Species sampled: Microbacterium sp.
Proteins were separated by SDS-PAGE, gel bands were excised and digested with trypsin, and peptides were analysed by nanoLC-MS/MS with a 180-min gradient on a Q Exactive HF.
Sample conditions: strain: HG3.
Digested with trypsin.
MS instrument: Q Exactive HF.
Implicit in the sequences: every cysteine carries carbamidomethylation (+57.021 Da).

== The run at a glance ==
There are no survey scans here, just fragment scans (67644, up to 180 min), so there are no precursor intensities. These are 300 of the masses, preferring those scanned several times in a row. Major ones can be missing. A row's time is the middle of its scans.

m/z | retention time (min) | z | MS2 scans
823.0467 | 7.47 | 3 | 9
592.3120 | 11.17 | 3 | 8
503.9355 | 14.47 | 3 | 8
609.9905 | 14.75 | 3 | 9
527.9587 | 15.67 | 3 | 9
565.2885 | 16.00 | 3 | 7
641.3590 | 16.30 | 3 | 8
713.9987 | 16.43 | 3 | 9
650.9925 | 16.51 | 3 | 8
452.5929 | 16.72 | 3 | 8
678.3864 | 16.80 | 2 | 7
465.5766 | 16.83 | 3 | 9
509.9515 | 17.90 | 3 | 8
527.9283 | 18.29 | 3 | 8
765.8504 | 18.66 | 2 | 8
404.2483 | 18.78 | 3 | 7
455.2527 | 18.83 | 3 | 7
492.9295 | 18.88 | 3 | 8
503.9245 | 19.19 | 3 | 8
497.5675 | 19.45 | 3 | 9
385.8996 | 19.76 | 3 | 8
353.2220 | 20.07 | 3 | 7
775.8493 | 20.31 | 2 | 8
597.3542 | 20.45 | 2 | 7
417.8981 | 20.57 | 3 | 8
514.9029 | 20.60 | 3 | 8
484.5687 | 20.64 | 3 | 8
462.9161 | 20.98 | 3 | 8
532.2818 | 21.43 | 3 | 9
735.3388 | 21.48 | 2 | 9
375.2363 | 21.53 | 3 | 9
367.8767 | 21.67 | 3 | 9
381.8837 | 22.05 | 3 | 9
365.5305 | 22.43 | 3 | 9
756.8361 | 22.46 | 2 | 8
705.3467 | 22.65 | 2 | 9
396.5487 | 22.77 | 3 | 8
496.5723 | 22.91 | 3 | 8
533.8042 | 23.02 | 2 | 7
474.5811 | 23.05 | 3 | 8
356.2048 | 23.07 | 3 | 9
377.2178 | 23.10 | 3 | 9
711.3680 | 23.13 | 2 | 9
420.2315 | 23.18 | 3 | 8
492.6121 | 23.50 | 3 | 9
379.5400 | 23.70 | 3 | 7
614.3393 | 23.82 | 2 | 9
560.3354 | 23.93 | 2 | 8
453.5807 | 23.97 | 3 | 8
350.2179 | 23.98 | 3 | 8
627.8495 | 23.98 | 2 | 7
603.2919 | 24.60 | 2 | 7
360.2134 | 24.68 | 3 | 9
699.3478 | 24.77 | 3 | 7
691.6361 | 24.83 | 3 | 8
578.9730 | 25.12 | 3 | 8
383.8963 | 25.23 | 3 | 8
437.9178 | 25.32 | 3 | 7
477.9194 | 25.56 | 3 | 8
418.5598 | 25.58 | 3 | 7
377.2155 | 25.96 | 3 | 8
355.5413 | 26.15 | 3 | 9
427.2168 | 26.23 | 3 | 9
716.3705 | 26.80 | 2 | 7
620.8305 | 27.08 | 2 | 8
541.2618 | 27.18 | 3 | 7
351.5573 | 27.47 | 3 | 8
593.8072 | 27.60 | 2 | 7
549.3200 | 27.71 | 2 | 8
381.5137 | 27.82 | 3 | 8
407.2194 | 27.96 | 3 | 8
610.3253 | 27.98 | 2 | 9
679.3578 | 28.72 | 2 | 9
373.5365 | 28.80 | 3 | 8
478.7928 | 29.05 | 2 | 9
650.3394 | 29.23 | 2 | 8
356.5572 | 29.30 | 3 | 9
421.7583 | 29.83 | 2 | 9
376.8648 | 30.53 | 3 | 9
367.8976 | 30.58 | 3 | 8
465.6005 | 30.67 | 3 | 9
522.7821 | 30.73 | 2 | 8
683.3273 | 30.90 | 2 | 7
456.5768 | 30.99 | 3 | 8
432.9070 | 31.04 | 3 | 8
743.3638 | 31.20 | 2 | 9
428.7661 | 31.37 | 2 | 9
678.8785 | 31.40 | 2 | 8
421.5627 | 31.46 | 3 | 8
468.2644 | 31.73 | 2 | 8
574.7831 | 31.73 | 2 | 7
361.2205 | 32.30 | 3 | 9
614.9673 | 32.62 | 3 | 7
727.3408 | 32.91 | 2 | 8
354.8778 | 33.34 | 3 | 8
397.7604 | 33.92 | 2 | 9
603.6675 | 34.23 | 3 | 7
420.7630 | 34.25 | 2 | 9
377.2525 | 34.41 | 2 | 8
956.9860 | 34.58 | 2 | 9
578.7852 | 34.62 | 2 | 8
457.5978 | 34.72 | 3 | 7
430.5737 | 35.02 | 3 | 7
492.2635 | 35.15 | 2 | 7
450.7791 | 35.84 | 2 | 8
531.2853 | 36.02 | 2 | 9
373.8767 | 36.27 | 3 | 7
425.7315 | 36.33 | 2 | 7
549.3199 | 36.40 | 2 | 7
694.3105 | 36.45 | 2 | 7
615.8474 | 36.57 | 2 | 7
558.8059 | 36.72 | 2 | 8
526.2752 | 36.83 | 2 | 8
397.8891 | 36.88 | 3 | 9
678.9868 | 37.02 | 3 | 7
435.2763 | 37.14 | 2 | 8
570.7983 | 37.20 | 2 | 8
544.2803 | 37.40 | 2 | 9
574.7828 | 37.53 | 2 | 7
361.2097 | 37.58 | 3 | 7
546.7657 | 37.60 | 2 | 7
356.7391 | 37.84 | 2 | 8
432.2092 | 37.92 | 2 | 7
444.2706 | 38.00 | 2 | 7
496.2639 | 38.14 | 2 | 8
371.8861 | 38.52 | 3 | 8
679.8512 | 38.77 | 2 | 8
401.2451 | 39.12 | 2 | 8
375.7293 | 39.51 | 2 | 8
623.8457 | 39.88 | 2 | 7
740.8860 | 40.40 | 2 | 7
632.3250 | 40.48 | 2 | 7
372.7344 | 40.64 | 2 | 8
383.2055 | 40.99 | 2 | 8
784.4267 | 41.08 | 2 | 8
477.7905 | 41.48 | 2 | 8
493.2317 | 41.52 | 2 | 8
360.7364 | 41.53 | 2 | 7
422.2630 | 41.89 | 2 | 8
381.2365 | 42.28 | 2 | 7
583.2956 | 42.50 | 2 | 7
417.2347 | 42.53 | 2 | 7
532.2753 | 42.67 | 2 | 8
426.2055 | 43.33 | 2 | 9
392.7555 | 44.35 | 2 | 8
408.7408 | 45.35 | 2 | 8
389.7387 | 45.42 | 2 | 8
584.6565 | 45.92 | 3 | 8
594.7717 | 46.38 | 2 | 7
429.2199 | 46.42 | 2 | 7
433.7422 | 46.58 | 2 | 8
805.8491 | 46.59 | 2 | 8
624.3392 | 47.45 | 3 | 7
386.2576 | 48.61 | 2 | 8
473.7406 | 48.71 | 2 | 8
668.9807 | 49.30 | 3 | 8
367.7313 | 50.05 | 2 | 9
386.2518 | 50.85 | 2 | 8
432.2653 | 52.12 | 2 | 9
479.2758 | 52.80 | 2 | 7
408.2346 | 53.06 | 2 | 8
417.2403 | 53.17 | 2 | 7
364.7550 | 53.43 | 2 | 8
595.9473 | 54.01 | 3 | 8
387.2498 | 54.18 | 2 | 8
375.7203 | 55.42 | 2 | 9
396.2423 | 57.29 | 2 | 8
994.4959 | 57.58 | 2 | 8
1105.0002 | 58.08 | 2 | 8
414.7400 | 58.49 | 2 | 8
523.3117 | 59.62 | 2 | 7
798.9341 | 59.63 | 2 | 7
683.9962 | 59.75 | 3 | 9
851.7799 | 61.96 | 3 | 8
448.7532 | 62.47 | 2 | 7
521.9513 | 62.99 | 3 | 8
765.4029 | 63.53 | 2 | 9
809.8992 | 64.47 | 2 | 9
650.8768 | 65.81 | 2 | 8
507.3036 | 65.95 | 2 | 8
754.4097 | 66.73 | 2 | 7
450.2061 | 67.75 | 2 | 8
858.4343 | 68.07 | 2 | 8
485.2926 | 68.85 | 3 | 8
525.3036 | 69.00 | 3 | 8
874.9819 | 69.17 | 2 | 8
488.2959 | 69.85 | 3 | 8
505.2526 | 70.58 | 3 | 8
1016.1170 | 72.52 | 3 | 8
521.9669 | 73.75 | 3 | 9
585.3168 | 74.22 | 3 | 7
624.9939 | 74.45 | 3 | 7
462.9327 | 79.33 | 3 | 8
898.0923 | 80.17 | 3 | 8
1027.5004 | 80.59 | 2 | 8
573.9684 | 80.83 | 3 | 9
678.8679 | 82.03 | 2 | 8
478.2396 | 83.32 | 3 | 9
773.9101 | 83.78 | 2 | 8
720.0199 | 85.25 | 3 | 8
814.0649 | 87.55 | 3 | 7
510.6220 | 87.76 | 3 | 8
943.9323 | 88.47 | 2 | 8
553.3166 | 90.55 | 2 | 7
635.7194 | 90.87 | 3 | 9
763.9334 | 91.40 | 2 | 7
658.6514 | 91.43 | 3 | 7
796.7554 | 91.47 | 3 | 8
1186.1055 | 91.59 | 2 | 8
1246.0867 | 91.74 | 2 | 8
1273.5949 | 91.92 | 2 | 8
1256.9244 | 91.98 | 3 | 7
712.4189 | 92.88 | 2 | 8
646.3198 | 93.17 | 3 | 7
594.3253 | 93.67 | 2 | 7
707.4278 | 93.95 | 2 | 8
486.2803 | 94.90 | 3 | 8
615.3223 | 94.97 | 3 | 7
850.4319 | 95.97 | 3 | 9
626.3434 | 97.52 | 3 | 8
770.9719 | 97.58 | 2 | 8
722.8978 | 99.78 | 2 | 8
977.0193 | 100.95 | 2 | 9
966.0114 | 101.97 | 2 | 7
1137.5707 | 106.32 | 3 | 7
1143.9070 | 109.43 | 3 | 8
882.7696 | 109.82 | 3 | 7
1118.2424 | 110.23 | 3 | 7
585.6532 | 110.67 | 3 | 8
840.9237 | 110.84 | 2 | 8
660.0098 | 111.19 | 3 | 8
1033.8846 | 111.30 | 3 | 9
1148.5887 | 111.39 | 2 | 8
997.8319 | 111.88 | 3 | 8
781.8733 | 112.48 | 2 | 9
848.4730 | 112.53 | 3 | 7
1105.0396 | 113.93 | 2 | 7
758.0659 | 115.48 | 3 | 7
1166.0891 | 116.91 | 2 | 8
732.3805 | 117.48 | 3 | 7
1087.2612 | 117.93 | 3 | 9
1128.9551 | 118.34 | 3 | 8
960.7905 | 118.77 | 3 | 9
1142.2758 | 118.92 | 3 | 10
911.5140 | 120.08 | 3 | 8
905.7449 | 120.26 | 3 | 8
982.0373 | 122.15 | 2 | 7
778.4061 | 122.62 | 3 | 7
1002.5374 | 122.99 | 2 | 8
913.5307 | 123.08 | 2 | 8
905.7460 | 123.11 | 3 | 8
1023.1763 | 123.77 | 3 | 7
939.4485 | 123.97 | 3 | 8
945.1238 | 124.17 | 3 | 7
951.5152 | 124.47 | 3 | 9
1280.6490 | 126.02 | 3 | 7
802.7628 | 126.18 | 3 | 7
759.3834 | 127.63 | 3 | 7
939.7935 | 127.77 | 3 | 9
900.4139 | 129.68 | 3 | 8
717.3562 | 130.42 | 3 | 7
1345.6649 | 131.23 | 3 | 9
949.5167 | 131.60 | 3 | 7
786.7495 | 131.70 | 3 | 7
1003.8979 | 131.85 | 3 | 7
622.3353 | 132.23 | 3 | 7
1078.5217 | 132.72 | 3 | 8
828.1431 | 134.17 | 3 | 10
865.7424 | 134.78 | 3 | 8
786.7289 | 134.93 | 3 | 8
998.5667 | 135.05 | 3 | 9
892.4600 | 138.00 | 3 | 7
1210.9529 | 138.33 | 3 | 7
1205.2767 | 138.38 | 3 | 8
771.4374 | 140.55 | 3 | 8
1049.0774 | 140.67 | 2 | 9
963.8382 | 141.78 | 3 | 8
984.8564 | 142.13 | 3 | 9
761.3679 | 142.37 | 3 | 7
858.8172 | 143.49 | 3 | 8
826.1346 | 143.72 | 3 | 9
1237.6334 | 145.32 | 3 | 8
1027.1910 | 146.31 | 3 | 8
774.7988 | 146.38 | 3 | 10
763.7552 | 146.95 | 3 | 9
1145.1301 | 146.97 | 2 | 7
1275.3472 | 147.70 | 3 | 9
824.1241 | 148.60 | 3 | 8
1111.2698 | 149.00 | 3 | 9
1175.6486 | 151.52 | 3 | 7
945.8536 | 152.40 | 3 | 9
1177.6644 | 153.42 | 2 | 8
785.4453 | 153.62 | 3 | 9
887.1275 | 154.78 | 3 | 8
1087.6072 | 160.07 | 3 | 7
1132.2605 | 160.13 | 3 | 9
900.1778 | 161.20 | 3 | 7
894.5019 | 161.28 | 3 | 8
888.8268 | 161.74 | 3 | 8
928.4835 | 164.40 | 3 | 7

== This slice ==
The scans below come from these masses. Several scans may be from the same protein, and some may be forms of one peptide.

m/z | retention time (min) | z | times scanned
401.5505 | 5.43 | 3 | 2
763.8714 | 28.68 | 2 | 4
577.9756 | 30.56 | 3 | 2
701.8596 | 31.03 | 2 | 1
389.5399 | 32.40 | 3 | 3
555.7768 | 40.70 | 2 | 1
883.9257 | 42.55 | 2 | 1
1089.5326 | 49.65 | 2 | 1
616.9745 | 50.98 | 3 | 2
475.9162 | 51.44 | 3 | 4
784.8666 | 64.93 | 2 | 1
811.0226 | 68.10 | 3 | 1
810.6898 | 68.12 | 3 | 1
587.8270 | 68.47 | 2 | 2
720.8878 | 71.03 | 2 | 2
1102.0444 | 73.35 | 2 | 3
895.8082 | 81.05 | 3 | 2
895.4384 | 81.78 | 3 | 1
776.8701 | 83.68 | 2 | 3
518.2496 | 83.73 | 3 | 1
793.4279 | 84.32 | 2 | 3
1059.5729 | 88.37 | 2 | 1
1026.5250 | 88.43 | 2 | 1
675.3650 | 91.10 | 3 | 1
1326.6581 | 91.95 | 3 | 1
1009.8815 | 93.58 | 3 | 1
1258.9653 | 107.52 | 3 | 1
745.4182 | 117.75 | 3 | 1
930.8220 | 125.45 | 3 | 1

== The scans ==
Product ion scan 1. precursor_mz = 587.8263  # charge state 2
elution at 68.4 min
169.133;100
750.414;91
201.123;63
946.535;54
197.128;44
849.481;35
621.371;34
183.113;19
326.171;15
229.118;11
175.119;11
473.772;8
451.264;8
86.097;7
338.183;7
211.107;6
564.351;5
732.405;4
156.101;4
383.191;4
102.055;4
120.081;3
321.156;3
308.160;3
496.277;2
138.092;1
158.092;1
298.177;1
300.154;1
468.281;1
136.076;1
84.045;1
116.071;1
Peptide: EVPVEGLLYR
How sure: 99%
Peak assignments: 84.045 [E-H2O immonium]; 86.097 [L/I immonium]; 102.055 [a1]; 136.076 [Y immonium]; 158.092 [y1-NH3]; 169.133 [internal-VP-CO]; 175.119 [y1]; 197.128 [internal-VP]; 201.123 [a2]; 211.107 [b2-H2O]; 229.118 [b2]; 298.177 [a3]; 300.154 [internal-EGL]; 308.160 [b3-H2O]; 321.156 [y2-NH3]; 326.171 [b3]; 338.183 [y2]; 383.191 [internal-PVEG]; 451.264 [y3]; 473.772 [y8 2+]; 496.277 [internal-PVEGL]; 564.351 [y4]; 621.371 [y5]; 732.405 [y6-H2O]; 750.414 [y6]; 849.481 [y7]; 946.535 [y8]

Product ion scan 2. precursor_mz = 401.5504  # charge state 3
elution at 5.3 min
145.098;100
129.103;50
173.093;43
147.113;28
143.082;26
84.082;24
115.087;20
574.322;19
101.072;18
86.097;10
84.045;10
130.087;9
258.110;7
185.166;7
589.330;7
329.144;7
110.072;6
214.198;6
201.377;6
Peptide: TAAADAKAEGAVK
How sure: 90%
Peak assignments: 84.045 [E-H2O immonium]; 84.082 [K-NH3 immonium]; 115.087 [internal-AA-CO]; 129.103 [y1-H2O]; 130.087 [y1-NH3]; 143.082 [internal-AA]; 145.098 [a2]; 147.113 [y1]; 173.093 [b2]; 258.110 [internal-AAD]; 329.144 [internal-AAAD]; 574.322 [y6]

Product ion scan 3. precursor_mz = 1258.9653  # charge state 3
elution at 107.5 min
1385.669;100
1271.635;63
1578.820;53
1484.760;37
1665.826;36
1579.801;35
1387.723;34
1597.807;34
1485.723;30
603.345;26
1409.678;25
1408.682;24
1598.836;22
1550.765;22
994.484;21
Peptide: YAQTVDEFRQVAGISPADEVLVNGGYLYDSDLIR at M+1
How sure: 60%
Peak assignments: 603.345 [y5]; 1271.635 [y11]; 1385.669 [y12]; 1408.682 [b12]; 1409.678 [b12 M+1]; 1484.760 [y13]; 1578.820 [b14]; 1579.801 [y14-H2O]; 1597.807 [y14]; 1665.826 [b15]

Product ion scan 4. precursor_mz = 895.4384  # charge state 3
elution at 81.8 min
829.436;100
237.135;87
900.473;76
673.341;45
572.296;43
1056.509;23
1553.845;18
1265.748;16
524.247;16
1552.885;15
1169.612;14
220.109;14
Peptide: ASGHPGTSTFLIEQDGWAGVTPNWR
How sure: 90%
Peak assignments: 572.296 [y4]; 673.341 [y5]; 829.436 [y7]; 900.473 [y8]; 1056.509 [b11]; 1169.612 [b12]

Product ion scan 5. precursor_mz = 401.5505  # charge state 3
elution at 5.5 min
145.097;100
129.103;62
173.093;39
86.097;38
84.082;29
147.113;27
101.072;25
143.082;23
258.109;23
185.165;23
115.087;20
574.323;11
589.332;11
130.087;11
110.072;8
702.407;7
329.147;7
Same precursor as scan 2 and at about the same time. Recurring here: that scan's b2, y1 and y6.
Peptide: TAAADAKAEGAVK
How sure: 90%
Peak assignments: 84.082 [K-NH3 immonium]; 115.087 [internal-AA-CO]; 129.103 [y1-H2O]; 130.087 [y1-NH3]; 143.082 [internal-AA]; 145.097 [a2]; 147.113 [y1]; 173.093 [b2]; 258.109 [internal-AAD]; 329.147 [internal-AAAD]; 574.323 [y6]; 702.407 [y7]

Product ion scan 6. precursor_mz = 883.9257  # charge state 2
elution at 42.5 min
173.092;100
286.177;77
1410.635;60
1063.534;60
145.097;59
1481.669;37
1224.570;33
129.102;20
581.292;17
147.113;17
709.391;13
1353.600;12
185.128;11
Peptide: TALAGEDDDAVKTAFDK
How sure: 90%
Other possibilities: TALAGDDDEAVKTAFDK 5%
Peak assignments (first sequence): 129.102 [y1-H2O]; 145.097 [a2]; 147.113 [y1]; 173.092 [b2]; 185.128 [internal-AL]; 286.177 [b3]; 581.292 [y5]; 709.391 [y6]; 1224.570 [y11]; 1410.635 [y13]; 1481.669 [y14]

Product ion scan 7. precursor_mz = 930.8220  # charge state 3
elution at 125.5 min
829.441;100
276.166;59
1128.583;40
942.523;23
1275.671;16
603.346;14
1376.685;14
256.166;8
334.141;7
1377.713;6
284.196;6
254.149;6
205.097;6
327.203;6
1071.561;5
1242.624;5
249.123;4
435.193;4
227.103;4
Peptide: not identified
Seems to contain ions of: IAAASLEQTGLTAWTFGELPEVLDTR, charge 3, m/z 930.48; its peaks: 256.166 [b3]; 276.166 [y2]; 327.203 [b4]; 603.346 [y5]; 829.441 [y7]; 942.523 [y8]; 1071.561 [y9]; 1128.583 [y10]

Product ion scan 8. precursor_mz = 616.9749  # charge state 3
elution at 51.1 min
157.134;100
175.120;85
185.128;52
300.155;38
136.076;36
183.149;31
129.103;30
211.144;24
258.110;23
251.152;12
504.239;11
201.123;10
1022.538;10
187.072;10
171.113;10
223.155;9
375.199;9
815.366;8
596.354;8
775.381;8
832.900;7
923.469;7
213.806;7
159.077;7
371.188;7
Peptide: LADAADITFVGRDEAER
How sure: 90%
Protein: Sugar kinase (PWF71_12175, A0AAJ5SFG2, Microbacterium maritypicum)
Peak assignments: 157.134 [a2]; 159.077 [internal-AD-CO]; 175.120 [y1]; 185.128 [b2]; 187.072 [internal-AD]; 258.110 [internal-ADA]; 300.155 [b3]; 371.188 [b4]; 375.199 [y3]; 504.239 [y4]; 775.381 [y6]; 815.366 [y7-NH3]; 832.900 [y15 2+]

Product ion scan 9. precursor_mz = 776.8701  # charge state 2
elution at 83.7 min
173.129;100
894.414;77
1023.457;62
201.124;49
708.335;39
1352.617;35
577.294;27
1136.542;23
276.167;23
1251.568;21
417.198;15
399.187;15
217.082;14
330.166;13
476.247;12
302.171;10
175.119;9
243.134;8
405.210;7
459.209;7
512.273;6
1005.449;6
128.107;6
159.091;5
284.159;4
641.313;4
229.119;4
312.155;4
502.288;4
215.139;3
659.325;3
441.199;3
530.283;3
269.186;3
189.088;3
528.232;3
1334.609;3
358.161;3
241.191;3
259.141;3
Peptide: SITDLEWMTAETR
How sure: 99%
Peak assignments: 159.091 [W immonium]; 173.129 [a2]; 175.119 [y1]; 189.088 [internal-TD-CO]; 201.124 [b2]; 215.139 [internal-IT]; 217.082 [internal-TD]; 229.119 [internal-DL]; 243.134 [internal-LE]; 259.141 [y2-NH3]; 276.167 [y2]; 284.159 [b3-H2O]; 302.171 [b3]; 312.155 [internal-ITD-H2O]; 330.166 [internal-ITD]; 358.161 [internal-DLE]; 399.187 [b4-H2O]; 405.210 [y3]; 417.198 [b4]; 459.209 [internal-TDLE]; 476.247 [y4]; 502.288 [a5]; 512.273 [b5-H2O]; 530.283 [b5]; 577.294 [y5]; 641.313 [b6-H2O]; 659.325 [b6]; 708.335 [y6]; 894.414 [y7]; 1005.449 [y8-H2O]; 1023.457 [y8]; 1136.542 [y9]; 1251.568 [y10]; 1334.609 [y11-H2O]; 1352.617 [y11]

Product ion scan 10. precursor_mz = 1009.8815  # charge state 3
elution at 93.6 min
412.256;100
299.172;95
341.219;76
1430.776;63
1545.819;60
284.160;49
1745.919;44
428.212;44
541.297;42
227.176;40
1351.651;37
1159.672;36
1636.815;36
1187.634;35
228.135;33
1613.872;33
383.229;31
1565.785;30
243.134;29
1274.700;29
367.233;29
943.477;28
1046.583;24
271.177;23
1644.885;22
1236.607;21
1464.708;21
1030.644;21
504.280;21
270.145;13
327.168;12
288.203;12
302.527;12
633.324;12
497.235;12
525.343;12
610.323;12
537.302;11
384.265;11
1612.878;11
Peptide: LINALEPATSGTITVDGVDITALKESELR at M+1
How sure: 99%
Protein: Methionine ABC transporter ATP-binding protein (metN, A0A4Y4B6M6, Microbacterium maritypicum)
Peak assignments: 227.176 [b2]; 228.135 [internal-IN]; 243.134 [internal-LE]; 270.145 [internal-PAT]; 271.177 [y2-NH3]; 288.203 [y2]; 299.172 [internal-INA]; 341.219 [b3]; 412.256 [b4]; 428.212 [internal-NALE]; 504.280 [y4]; 525.343 [b5]; 633.324 [y5]; 1046.583 [y9]; 1159.672 [y10]; 1274.700 [y11]; 1430.776 [y13]; 1545.819 [y14]; 1644.885 [y15]; 1745.919 [y16]

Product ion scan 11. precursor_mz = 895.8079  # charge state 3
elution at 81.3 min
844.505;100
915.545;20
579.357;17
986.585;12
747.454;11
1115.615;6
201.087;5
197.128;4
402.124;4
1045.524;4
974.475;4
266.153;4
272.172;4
Peptide: LTGSTPVITSEEAAAAAEAAPPAPPLPR
How sure: 85%
Peak assignments: 197.128 [b2-H2O]; 201.087 [internal-EA]; 272.172 [y2]; 579.357 [y5]; 747.454 [y7]; 844.505 [y8]; 915.545 [y9]; 986.585 [y10]; 1115.615 [y11]

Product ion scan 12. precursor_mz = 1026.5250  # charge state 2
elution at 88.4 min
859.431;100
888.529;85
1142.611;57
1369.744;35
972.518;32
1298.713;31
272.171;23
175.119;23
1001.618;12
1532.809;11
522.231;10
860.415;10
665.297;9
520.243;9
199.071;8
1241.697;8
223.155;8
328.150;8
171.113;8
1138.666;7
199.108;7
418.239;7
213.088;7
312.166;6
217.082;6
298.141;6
Peptide: EFTAAYAGVGILPPTYEPR
How sure: 99%
Peak assignments: 171.113 [internal-GI]; 175.119 [y1]; 199.108 [internal-PT]; 272.171 [y2]; 520.243 [b5]; 665.297 [b6-H2O]; 859.431 [y7]; 972.518 [y8]; 1142.611 [y10]; 1241.697 [y11]; 1298.713 [y12]; 1369.744 [y13]; 1532.809 [y14]

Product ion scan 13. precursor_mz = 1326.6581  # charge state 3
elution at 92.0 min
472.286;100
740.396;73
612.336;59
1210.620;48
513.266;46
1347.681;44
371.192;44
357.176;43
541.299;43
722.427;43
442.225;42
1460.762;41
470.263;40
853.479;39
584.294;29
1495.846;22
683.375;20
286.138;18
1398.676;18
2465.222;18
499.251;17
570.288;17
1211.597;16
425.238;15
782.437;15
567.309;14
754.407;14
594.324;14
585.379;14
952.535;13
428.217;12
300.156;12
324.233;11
Peptide: VADALAAAGLVETPSFPFTTEAQN[+0.9840]DLHGSASGEHLPSIR
How sure: 55%
Other possibilities: VADALAAAGLVETPSFPFTTEAQ[+0.9840]NDLHGSASGEHLPSIR 25%; VADALAAAGLVETPSFPFTTEAQNDLHGSASGEHLPSIR at M+1 5%
Peak assignments (first sequence): 286.138 [b3]; 300.156 [internal-DAL]; 357.176 [b4]; 371.192 [internal-ADAL]; 470.263 [b5]; 472.286 [y4]; 541.299 [b6]; 585.379 [y5]; 594.324 [b7-H2O]; 612.336 [b7]; 683.375 [b8]; 722.427 [y6]; 740.396 [b9]; 853.479 [b10]; 952.535 [b11]; 1210.620 [y12]; 1347.681 [y13]; 1398.676 [y26 2+]; 1460.762 [y14]

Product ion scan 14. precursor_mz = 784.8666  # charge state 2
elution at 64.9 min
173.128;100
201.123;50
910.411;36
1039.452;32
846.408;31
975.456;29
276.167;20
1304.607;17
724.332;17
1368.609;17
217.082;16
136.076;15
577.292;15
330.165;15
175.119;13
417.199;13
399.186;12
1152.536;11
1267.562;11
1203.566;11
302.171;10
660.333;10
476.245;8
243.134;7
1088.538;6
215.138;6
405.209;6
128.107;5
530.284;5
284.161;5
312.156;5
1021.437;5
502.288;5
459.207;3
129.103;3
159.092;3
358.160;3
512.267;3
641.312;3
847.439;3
Compared with scan 9, the neutral mass is about 15.99 Da heavier. Shared peaks include scan 9's b3, b4, b5, y1, y2, y3, y4 and y5. Shifted by that mass: scan 9's y6 to 724.332, y7 to 910.411, y8 to 1039.452, y9 to 1152.536, y10 to 1267.562.
Peptide: SITDLEWM[+15.9949]TAETR
How sure: 99%
Peak assignments: 159.092 [W immonium]; 173.128 [a2]; 175.119 [y1]; 201.123 [b2]; 215.138 [internal-IT]; 217.082 [internal-TD]; 243.134 [internal-LE]; 276.167 [y2]; 284.161 [b3-H2O]; 302.171 [b3]; 312.156 [internal-ITD-H2O]; 330.165 [internal-ITD]; 358.160 [internal-DLE]; 399.186 [b4-H2O]; 405.209 [y3]; 417.199 [b4]; 459.207 [internal-TDLE]; 476.245 [y4]; 502.288 [a5]; 512.267 [b5-H2O]; 530.284 [b5]; 577.292 [y5]; 641.312 [b6-H2O]; 660.333 [y6-CH4SO]; 724.332 [y6]; 846.408 [y7-CH4SO]; 910.411 [y7]; 975.456 [y8-CH4SO]; 1021.437 [y8-H2O]; 1039.452 [y8]; 1088.538 [y9-CH4SO]; 1152.536 [y9]; 1203.566 [y10-CH4SO]; 1267.562 [y10]; 1304.607 [y11-CH4SO]; 1368.609 [y11]

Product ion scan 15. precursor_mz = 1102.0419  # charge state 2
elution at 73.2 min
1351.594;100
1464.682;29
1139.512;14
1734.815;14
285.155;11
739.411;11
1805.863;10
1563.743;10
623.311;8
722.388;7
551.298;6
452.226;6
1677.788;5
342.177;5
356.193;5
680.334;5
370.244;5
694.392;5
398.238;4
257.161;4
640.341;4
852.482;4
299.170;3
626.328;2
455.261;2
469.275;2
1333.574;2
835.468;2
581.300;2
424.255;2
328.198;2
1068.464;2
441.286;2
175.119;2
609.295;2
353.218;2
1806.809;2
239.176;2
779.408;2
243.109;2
Peptide: IAGGVAGNVIPDACEVEVNYR
How sure: 99%
Protein: Succinyl-diaminopimelate desuccinylase (dapE, A0AAJ5V8N6, Microbacterium maritypicum)
Peak assignments: 175.119 [y1]; 243.109 [internal-AGN]; 285.155 [internal-AGGV]; 299.170 [b4]; 342.177 [internal-VAGN]; 370.244 [a5]; 398.238 [b5]; 424.255 [internal-NVIP]; 452.226 [y3]; 469.275 [b6]; 551.298 [y4]; 623.311 [b8-NH3]; 640.341 [b8]; 680.334 [y5]; 722.388 [b9-NH3]; 739.411 [b9]; 779.408 [y6]; 835.468 [b10-NH3]; 852.482 [b10]; 1068.464 [y8]; 1139.512 [y9]; 1333.574 [y11-H2O]; 1351.594 [y11]; 1464.682 [y12]; 1563.743 [y13]; 1677.788 [y14]; 1734.815 [y15]; 1805.863 [y16]

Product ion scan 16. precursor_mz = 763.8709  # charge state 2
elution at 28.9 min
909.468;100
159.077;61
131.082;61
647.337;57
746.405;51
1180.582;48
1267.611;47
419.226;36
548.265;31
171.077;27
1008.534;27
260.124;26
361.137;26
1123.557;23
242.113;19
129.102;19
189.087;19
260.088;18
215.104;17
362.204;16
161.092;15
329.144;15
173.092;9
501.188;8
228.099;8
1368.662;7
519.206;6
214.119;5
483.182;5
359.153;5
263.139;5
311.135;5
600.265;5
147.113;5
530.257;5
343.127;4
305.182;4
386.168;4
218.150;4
Peptide: SATSGDVYVVEGGSAK
How sure: 99%
Peak assignments: 129.102 [y1-H2O]; 131.082 [a2]; 147.113 [y1]; 159.077 [b2]; 161.092 [internal-TS-CO]; 171.077 [internal-TS-H2O]; 173.092 [internal-AT]; 189.087 [internal-TS]; 215.104 [internal-DV]; 218.150 [y2]; 242.113 [b3-H2O]; 260.088 [internal-SGD]; 260.124 [b3]; 263.139 [internal-VY]; 305.182 [y3]; 329.144 [b4-H2O]; 359.153 [internal-SGDV]; 361.137 [internal-TSGD]; 362.204 [y4]; 386.168 [b5-H2O]; 419.226 [y5]; 501.188 [b6-H2O]; 519.206 [b6]; 530.257 [y6-H2O]; 548.265 [y6]; 600.265 [b7-H2O]; 647.337 [y7]; 746.405 [y8]; 909.468 [y9]; 1008.534 [y10]; 1123.557 [y11]; 1180.582 [y12]; 1267.611 [y13]; 1368.662 [y14]

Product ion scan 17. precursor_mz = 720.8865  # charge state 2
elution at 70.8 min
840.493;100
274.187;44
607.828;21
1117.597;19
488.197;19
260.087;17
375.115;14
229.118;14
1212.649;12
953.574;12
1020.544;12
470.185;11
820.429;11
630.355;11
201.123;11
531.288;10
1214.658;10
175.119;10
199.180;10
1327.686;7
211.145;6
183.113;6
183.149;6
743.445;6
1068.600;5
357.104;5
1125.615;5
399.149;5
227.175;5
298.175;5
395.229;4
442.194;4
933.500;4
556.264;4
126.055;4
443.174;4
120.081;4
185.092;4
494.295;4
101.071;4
Peptide: IDSGDLPIVAADVR
How sure: 99%
Peak assignments: 175.119 [y1]; 183.149 [internal-LP-CO]; 201.123 [a2]; 211.145 [internal-LP]; 229.118 [b2]; 260.087 [internal-DSG]; 274.187 [y2]; 375.115 [internal-DSGD]; 470.185 [b5-H2O]; 488.197 [b5]; 531.288 [y5]; 630.355 [y6]; 743.445 [y7]; 840.493 [y8]; 953.574 [y9]; 1068.600 [y10]; 1125.615 [y11]; 1212.649 [y12]; 1327.686 [y13]

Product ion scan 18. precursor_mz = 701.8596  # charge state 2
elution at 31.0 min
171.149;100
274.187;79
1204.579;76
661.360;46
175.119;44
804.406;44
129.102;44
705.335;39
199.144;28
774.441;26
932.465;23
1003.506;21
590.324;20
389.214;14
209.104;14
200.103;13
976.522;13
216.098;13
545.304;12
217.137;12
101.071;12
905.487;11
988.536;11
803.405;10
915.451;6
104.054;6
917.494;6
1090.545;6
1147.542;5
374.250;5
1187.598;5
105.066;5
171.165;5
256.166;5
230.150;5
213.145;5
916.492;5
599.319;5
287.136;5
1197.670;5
Peptide: VVGGSAQVCGVDVR
How sure: 99%
Peak assignments: 101.071 [Q immonium]; 171.149 [a2]; 175.119 [y1]; 199.144 [b2]; 200.103 [internal-AQ]; 216.098 [internal-GSA]; 256.166 [b3]; 274.187 [y2]; 287.136 [internal-SAQ]; 389.214 [y3]; 545.304 [y5]; 599.319 [b7]; 705.335 [y6]; 804.406 [y7]; 915.451 [b10]; 932.465 [y8]; 1003.506 [y9]; 1090.545 [y10]; 1147.542 [y11]; 1204.579 [y12]

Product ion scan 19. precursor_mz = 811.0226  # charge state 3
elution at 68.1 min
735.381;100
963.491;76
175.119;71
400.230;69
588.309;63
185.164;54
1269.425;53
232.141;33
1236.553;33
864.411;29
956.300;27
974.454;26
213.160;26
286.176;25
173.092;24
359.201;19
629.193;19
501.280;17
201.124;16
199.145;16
Peptide: SDHCEPDDPSEVVVEFSTPAGR at M+1
How sure: 99%
Peak assignments: 175.119 [y1]; 199.145 [internal-VV]; 232.141 [y2]; 400.230 [y4]; 501.280 [y5]; 588.309 [y6]; 629.193 [b5]; 735.381 [y7]; 864.411 [y8]; 956.300 [b8]; 963.491 [y9]; 1269.425 [b11]

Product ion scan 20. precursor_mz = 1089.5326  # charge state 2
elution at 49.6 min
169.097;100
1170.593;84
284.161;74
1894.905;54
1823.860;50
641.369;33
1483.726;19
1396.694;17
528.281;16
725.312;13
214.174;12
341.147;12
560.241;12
Peptide: LREELPTTTEPESPQDAPAP
How sure: 90%
Peak assignments: 169.097 [y2-H2O]; 284.161 [y3]; 341.147 [internal-PQD]; 528.281 [b4]; 641.369 [b5]; 1170.593 [b10]; 1396.694 [b12]; 1483.726 [b13]; 1823.860 [b16]; 1894.905 [b17]

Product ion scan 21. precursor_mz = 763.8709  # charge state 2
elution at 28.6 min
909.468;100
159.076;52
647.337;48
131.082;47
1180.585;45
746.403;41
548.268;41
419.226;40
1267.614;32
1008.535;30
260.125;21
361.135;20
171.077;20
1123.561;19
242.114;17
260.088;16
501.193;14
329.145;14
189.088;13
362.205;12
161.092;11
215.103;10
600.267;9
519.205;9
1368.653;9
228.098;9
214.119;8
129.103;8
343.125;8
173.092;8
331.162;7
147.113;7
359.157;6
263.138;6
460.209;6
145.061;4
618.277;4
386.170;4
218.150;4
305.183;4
The same precursor as scan 16 and at about the same time. Recurring here: that scan's y7, y8, y9, y10, y11, y12, y13 and y14.
Peptide: SATSGDVYVVEGGSAK
How sure: 99%
Peak assignments: 129.103 [y1-H2O]; 131.082 [a2]; 145.061 [internal-SG]; 147.113 [y1]; 159.076 [b2]; 161.092 [internal-TS-CO]; 171.077 [internal-TS-H2O]; 173.092 [internal-AT]; 189.088 [internal-TS]; 215.103 [internal-DV]; 218.150 [y2]; 242.114 [b3-H2O]; 260.088 [internal-SGD]; 260.125 [b3]; 263.138 [internal-VY]; 305.183 [y3]; 329.145 [b4-H2O]; 359.157 [internal-SGDV]; 361.135 [internal-TSGD]; 362.205 [y4]; 386.170 [b5-H2O]; 419.226 [y5]; 501.193 [b6-H2O]; 519.205 [b6]; 548.268 [y6]; 600.267 [b7-H2O]; 618.277 [b7]; 647.337 [y7]; 746.403 [y8]; 909.468 [y9]; 1008.535 [y10]; 1123.561 [y11]; 1180.585 [y12]; 1267.614 [y13]; 1368.653 [y14]

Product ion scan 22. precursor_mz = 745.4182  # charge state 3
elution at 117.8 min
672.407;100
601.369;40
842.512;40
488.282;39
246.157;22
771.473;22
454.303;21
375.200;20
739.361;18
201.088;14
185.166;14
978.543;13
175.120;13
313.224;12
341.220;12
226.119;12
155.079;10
Peptide: VAGLLPQGELVDAEAVALLEAR
How sure: 99%
Protein: Segregation and condensation protein A (PWF71_06100, A0AAJ5VDE3, Microbacterium maritypicum)
Peak assignments: 175.120 [y1]; 201.088 [internal-AE]; 226.119 [internal-PQ]; 246.157 [y2]; 313.224 [a4]; 341.220 [b4]; 375.200 [y3]; 454.303 [b5]; 488.282 [y4]; 601.369 [y5]; 672.407 [y6]; 771.473 [y7]; 842.512 [y8]

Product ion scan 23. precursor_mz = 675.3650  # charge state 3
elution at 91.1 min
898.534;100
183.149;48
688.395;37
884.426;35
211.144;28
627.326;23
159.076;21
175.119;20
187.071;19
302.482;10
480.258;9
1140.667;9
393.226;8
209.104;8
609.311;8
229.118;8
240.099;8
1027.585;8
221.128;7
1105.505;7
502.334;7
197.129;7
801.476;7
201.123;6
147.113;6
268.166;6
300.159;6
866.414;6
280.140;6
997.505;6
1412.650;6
Peptide: HAALSFEQLEPLGELTLR
How sure: 99%
Protein: Segregation and condensation protein A (PWF71_06100, A0AAJ5VDE3, Microbacterium maritypicum)
Peak assignments: 159.076 [internal-GE-CO]; 175.119 [y1]; 183.149 [internal-PL-CO]; 187.071 [internal-GE]; 201.123 [internal-LS]; 209.104 [b2]; 211.144 [internal-PL]; 268.166 [internal-PLG]; 280.140 [b3]; 393.226 [b4]; 480.258 [b5]; 502.334 [y4]; 609.311 [b6-H2O]; 627.326 [b6]; 688.395 [y6]; 801.476 [y7]; 866.414 [b8-H2O]; 884.426 [b8]; 898.534 [y8]; 997.505 [b9]; 1027.585 [y9]; 1140.667 [y10]

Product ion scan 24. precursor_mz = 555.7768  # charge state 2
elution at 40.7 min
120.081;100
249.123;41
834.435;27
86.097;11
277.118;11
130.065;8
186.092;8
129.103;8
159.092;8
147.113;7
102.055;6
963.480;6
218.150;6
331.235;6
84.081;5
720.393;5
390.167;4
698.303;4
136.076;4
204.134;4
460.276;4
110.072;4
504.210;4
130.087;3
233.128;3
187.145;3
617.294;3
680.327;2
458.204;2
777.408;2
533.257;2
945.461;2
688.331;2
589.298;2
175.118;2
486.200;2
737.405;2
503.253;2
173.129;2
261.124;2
Peptide: FEGGPYELAK
How sure: 99%
Peak assignments: 84.081 [K-NH3 immonium]; 86.097 [L/I immonium]; 102.055 [E immonium]; 120.081 [F immonium]; 129.103 [y1-H2O]; 130.087 [y1-NH3]; 136.076 [Y immonium]; 147.113 [y1]; 218.150 [y2]; 233.128 [internal-PY-CO]; 249.123 [a2]; 261.124 [internal-PY]; 277.118 [b2]; 331.235 [y3]; 390.167 [internal-PYE]; 460.276 [y4]; 503.253 [internal-PYEL]; 720.393 [y6]; 777.408 [y7]; 834.435 [y8]; 945.461 [y9-H2O]; 963.480 [y9]

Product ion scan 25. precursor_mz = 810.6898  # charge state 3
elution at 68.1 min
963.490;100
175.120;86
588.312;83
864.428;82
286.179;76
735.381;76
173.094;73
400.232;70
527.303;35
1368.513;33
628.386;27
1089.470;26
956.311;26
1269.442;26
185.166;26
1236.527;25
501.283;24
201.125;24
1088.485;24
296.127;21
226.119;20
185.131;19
Peptide: SDHCEPDDPSEVVVEFSTPAGR
How sure: 90%
Peak assignments: 175.120 [y1]; 226.119 [internal-PAG]; 400.232 [y4]; 501.283 [y5]; 588.312 [y6]; 735.381 [y7]; 864.428 [y8]; 956.311 [b8]; 963.490 [y9]; 1269.442 [b11]; 1368.513 [b12]

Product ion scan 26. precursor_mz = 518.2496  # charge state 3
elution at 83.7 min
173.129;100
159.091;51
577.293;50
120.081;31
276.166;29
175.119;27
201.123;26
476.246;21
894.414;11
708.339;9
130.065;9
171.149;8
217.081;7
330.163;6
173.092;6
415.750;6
Same neutral mass as scan 9, at another charge and at about the same time. Recurring here: that scan's b2, y1, y2, y4, y5, y6 and y7.
Peptide: SITDLEWMTAETR
How sure: 99%
Peak assignments: 159.091 [W immonium]; 173.092 [internal-TA]; 173.129 [a2]; 175.119 [y1]; 201.123 [b2]; 217.081 [internal-TD]; 276.166 [y2]; 330.163 [internal-ITD]; 476.246 [y4]; 577.293 [y5]; 708.339 [y6]; 894.414 [y7]

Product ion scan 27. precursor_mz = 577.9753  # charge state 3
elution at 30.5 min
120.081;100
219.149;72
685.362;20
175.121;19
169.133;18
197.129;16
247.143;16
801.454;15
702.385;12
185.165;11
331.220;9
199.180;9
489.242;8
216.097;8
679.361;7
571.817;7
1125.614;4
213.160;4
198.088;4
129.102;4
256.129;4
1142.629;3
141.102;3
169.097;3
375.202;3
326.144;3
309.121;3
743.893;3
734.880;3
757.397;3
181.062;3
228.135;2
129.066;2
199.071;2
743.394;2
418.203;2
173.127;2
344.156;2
Peptide: FVQSQPASIIGSGERR
How sure: 90%
Peak assignments: 120.081 [F immonium]; 141.102 [internal-PA-CO]; 169.097 [internal-PA]; 175.121 [y1]; 198.088 [internal-QS-H2O]; 216.097 [internal-QS]; 219.149 [a2]; 228.135 [internal-VQ]; 247.143 [b2]; 256.129 [internal-PAS]; 326.144 [internal-QSQ-H2O]; 331.220 [y2]; 344.156 [internal-QSQ]; 375.202 [b3]; 571.817 [y11 2+]; 679.361 [y13 2+]; 734.880 [y14-NH3 2+]; 743.394 [y14 2+]; 743.893 [y14 2+ M+1]; 757.397 [y7-NH3]; 1142.629 [y11]

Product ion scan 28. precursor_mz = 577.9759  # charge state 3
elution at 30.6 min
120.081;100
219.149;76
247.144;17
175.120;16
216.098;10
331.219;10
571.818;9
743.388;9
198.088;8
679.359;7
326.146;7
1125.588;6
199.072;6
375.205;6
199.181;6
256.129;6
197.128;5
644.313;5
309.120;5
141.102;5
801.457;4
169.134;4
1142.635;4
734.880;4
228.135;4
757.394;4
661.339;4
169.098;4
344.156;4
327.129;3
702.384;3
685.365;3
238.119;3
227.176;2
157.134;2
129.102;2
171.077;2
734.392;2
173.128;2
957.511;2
Same precursor as scan 27 and at about the same time. Shared peaks include scan 27's b2, b3, y1, y2, y11, y11 2+, y13 2+ and y14 2+.
Peptide: FVQSQPASIIGSGERR
How sure: 90%
Peak assignments: 120.081 [F immonium]; 141.102 [internal-PA-CO]; 169.098 [internal-PA]; 175.120 [y1]; 198.088 [internal-QS-H2O]; 199.181 [internal-II-CO]; 216.098 [internal-QS]; 219.149 [a2]; 227.176 [internal-II]; 228.135 [internal-VQ]; 238.119 [internal-PAS-H2O]; 247.144 [b2]; 256.129 [internal-PAS]; 326.146 [internal-QSQ-H2O]; 331.219 [y2]; 344.156 [internal-QSQ]; 375.205 [b3]; 571.818 [y11 2+]; 644.313 [y6-NH3]; 661.339 [y6]; 679.359 [y13 2+]; 734.392 [y14-H2O 2+]; 734.880 [y14-NH3 2+]; 743.388 [y14 2+]; 757.394 [y7-NH3]; 957.511 [y9-NH3]; 1125.588 [y11-NH3]; 1142.635 [y11]

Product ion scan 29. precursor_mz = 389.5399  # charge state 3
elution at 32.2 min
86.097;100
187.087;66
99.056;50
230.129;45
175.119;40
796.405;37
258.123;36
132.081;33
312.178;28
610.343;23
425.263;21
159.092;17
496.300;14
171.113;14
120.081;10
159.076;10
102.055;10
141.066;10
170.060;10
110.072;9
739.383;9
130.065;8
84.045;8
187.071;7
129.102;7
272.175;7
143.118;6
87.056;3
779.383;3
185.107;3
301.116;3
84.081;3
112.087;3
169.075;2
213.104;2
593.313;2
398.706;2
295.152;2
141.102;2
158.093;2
Peptide: AWIGENAIHR
How sure: 99%
Protein: Succinyl-diaminopimelate desuccinylase (dapE, A0AAJ5V8N6, Microbacterium maritypicum)
Peak assignments: 84.045 [E-H2O immonium]; 86.097 [L/I immonium]; 87.056 [N immonium]; 102.055 [E immonium]; 110.072 [H immonium]; 112.087 [R-NH3 immonium]; 143.118 [internal-IG-CO]; 158.093 [y1-NH3]; 159.076 [internal-GE-CO]; 159.092 [W immonium]; 171.113 [internal-IG]; 175.119 [y1]; 187.071 [internal-GE]; 230.129 [a2]; 258.123 [b2]; 295.152 [y2-NH3]; 301.116 [internal-GEN]; 312.178 [y2]; 398.706 [y7 2+]; 425.263 [y3]; 496.300 [y4]; 593.313 [y5-NH3]; 610.343 [y5]; 739.383 [y6]; 779.383 [y7-NH3]; 796.405 [y7]

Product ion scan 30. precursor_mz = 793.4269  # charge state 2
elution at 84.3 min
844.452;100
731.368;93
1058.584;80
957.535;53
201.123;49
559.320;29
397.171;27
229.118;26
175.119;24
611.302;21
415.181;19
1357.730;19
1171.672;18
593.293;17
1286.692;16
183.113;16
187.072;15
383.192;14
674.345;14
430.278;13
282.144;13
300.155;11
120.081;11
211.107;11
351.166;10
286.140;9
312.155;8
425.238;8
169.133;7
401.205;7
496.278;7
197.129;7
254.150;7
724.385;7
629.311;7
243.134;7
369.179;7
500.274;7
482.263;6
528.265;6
Peptide: EVADLTILGDEAAIR
How sure: 99%
Peak assignments: 175.119 [y1]; 187.072 [internal-AD]; 201.123 [a2]; 211.107 [b2-H2O]; 229.118 [b2]; 282.144 [b3-H2O]; 286.140 [internal-VAD]; 300.155 [b3]; 397.171 [b4-H2O]; 401.205 [internal-ADLT]; 415.181 [b4]; 430.278 [y4]; 500.274 [a5]; 528.265 [b5]; 559.320 [y5]; 611.302 [b6-H2O]; 629.311 [b6]; 674.345 [y6]; 724.385 [b7-H2O]; 731.368 [y7]; 844.452 [y8]; 957.535 [y9]; 1058.584 [y10]; 1171.672 [y11]; 1286.692 [y12]; 1357.730 [y13]

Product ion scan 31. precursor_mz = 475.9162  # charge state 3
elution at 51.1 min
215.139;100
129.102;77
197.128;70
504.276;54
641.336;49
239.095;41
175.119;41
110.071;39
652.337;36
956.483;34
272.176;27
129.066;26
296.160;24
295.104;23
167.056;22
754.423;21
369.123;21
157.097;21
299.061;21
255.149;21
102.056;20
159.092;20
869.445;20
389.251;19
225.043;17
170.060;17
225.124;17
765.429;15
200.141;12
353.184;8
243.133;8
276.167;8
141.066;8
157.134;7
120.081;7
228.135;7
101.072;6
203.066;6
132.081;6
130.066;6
Peptide: ELAGVSDLHDLTR
How sure: 99%
Peak assignments: 101.072 [internal-AG-CO]; 102.056 [a1]; 110.071 [H immonium]; 129.066 [internal-AG]; 129.102 [internal-GV-CO]; 157.097 [internal-GV]; 175.119 [y1]; 203.066 [internal-SD]; 215.139 [a2]; 225.124 [b2-H2O]; 228.135 [internal-AGV]; 243.133 [b2]; 276.167 [y2]; 296.160 [b3-H2O]; 353.184 [b4-H2O]; 389.251 [y3]; 504.276 [y4]; 641.336 [y5]; 754.423 [y6]; 869.445 [y7]; 956.483 [y8]

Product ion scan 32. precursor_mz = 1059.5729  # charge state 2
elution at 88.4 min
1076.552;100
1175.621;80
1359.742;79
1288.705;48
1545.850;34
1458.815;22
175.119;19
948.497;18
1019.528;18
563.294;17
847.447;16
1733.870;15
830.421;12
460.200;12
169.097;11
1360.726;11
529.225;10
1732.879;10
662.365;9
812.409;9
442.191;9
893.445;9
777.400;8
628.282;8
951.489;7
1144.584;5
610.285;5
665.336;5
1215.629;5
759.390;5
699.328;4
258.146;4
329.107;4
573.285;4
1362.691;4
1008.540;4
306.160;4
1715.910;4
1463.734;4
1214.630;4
Peptide: ISDSGLSVAIVGATGQVGTVMR
How sure: 90%
Peak assignments: 175.119 [y1]; 258.146 [internal-SGL]; 306.160 [y2]; 442.191 [b5-H2O]; 460.200 [b5]; 563.294 [y5]; 573.285 [b6]; 662.365 [y6]; 759.390 [b8]; 812.409 [b9-H2O]; 830.421 [b9]; 847.447 [y8]; 948.497 [y9]; 1019.528 [y10]; 1076.552 [y11]; 1175.621 [y12]; 1288.705 [y13]; 1359.742 [y14]; 1458.815 [y15]; 1545.850 [y16]

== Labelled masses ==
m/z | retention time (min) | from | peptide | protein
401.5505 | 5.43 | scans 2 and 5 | TAAADAKAEGAVK | -
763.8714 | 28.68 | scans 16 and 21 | SATSGDVYVVEGGSAK | -
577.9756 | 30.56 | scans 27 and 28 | FVQSQPASIIGSGERR | -
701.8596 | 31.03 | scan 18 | VVGGSAQVCGVDVR | -
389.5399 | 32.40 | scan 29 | AWIGENAIHR | dapE
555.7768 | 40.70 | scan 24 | FEGGPYELAK | -
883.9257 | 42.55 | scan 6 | TALAGEDDDAVKTAFDK | -
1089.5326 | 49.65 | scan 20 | LREELPTTTEPESPQDAPAP | -
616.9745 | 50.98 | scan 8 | LADAADITFVGRDEAER | Sugar kinase (A0AAJ5SFG2)
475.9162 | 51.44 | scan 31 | ELAGVSDLHDLTR | -
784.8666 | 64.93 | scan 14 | SITDLEWM[+15.9949]TAETR | -
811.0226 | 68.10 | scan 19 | SDHCEPDDPSEVVVEFSTPAGR at M+1 | -
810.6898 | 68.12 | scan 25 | SDHCEPDDPSEVVVEFSTPAGR | -
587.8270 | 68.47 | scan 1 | EVPVEGLLYR | -
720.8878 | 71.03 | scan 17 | IDSGDLPIVAADVR | -
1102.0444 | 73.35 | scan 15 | IAGGVAGNVIPDACEVEVNYR | dapE
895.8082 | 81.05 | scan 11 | LTGSTPVITSEEAAAAAEAAPPAPPLPR | -
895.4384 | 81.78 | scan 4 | ASGHPGTSTFLIEQDGWAGVTPNWR | -
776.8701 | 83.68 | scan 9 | SITDLEWMTAETR | -
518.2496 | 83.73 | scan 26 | SITDLEWMTAETR | -
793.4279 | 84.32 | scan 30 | EVADLTILGDEAAIR | -
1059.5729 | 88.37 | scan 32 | ISDSGLSVAIVGATGQVGTVMR | -
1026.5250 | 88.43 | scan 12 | EFTAAYAGVGILPPTYEPR | -
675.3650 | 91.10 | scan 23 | HAALSFEQLEPLGELTLR | Segregation and condensation protein A (A0AAJ5VDE3)
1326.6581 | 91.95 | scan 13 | VADALAAAGLVETPSFPFTTEAQN[+0.9840]DLHGSASGEHLPSIR (uncertain) | -
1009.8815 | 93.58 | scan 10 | LINALEPATSGTITVDGVDITALKESELR at M+1 | metN
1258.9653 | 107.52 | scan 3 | YAQTVDEFRQVAGISPADEVLVNGGYLYDSDLIR at M+1 (uncertain) | -
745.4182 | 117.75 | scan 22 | VAGLLPQGELVDAEAVALLEAR | Segregation and condensation protein A (A0AAJ5VDE3)
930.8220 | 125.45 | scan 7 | unassigned | -

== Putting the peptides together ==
- Scans 15 and 29: 2 peptides of Succinyl-diaminopimelate desuccinylase (dapE, A0AAJ5V8N6, Microbacterium maritypicum). These scans cover residues 188-197 and 229-249 of its 357 residues.
- Scans 22 and 23: 2 peptides of Segregation and condensation protein A (PWF71_06100, A0AAJ5VDE3, Microbacterium maritypicum). These scans cover residues 97-118 and 248-265 of its 285 residues.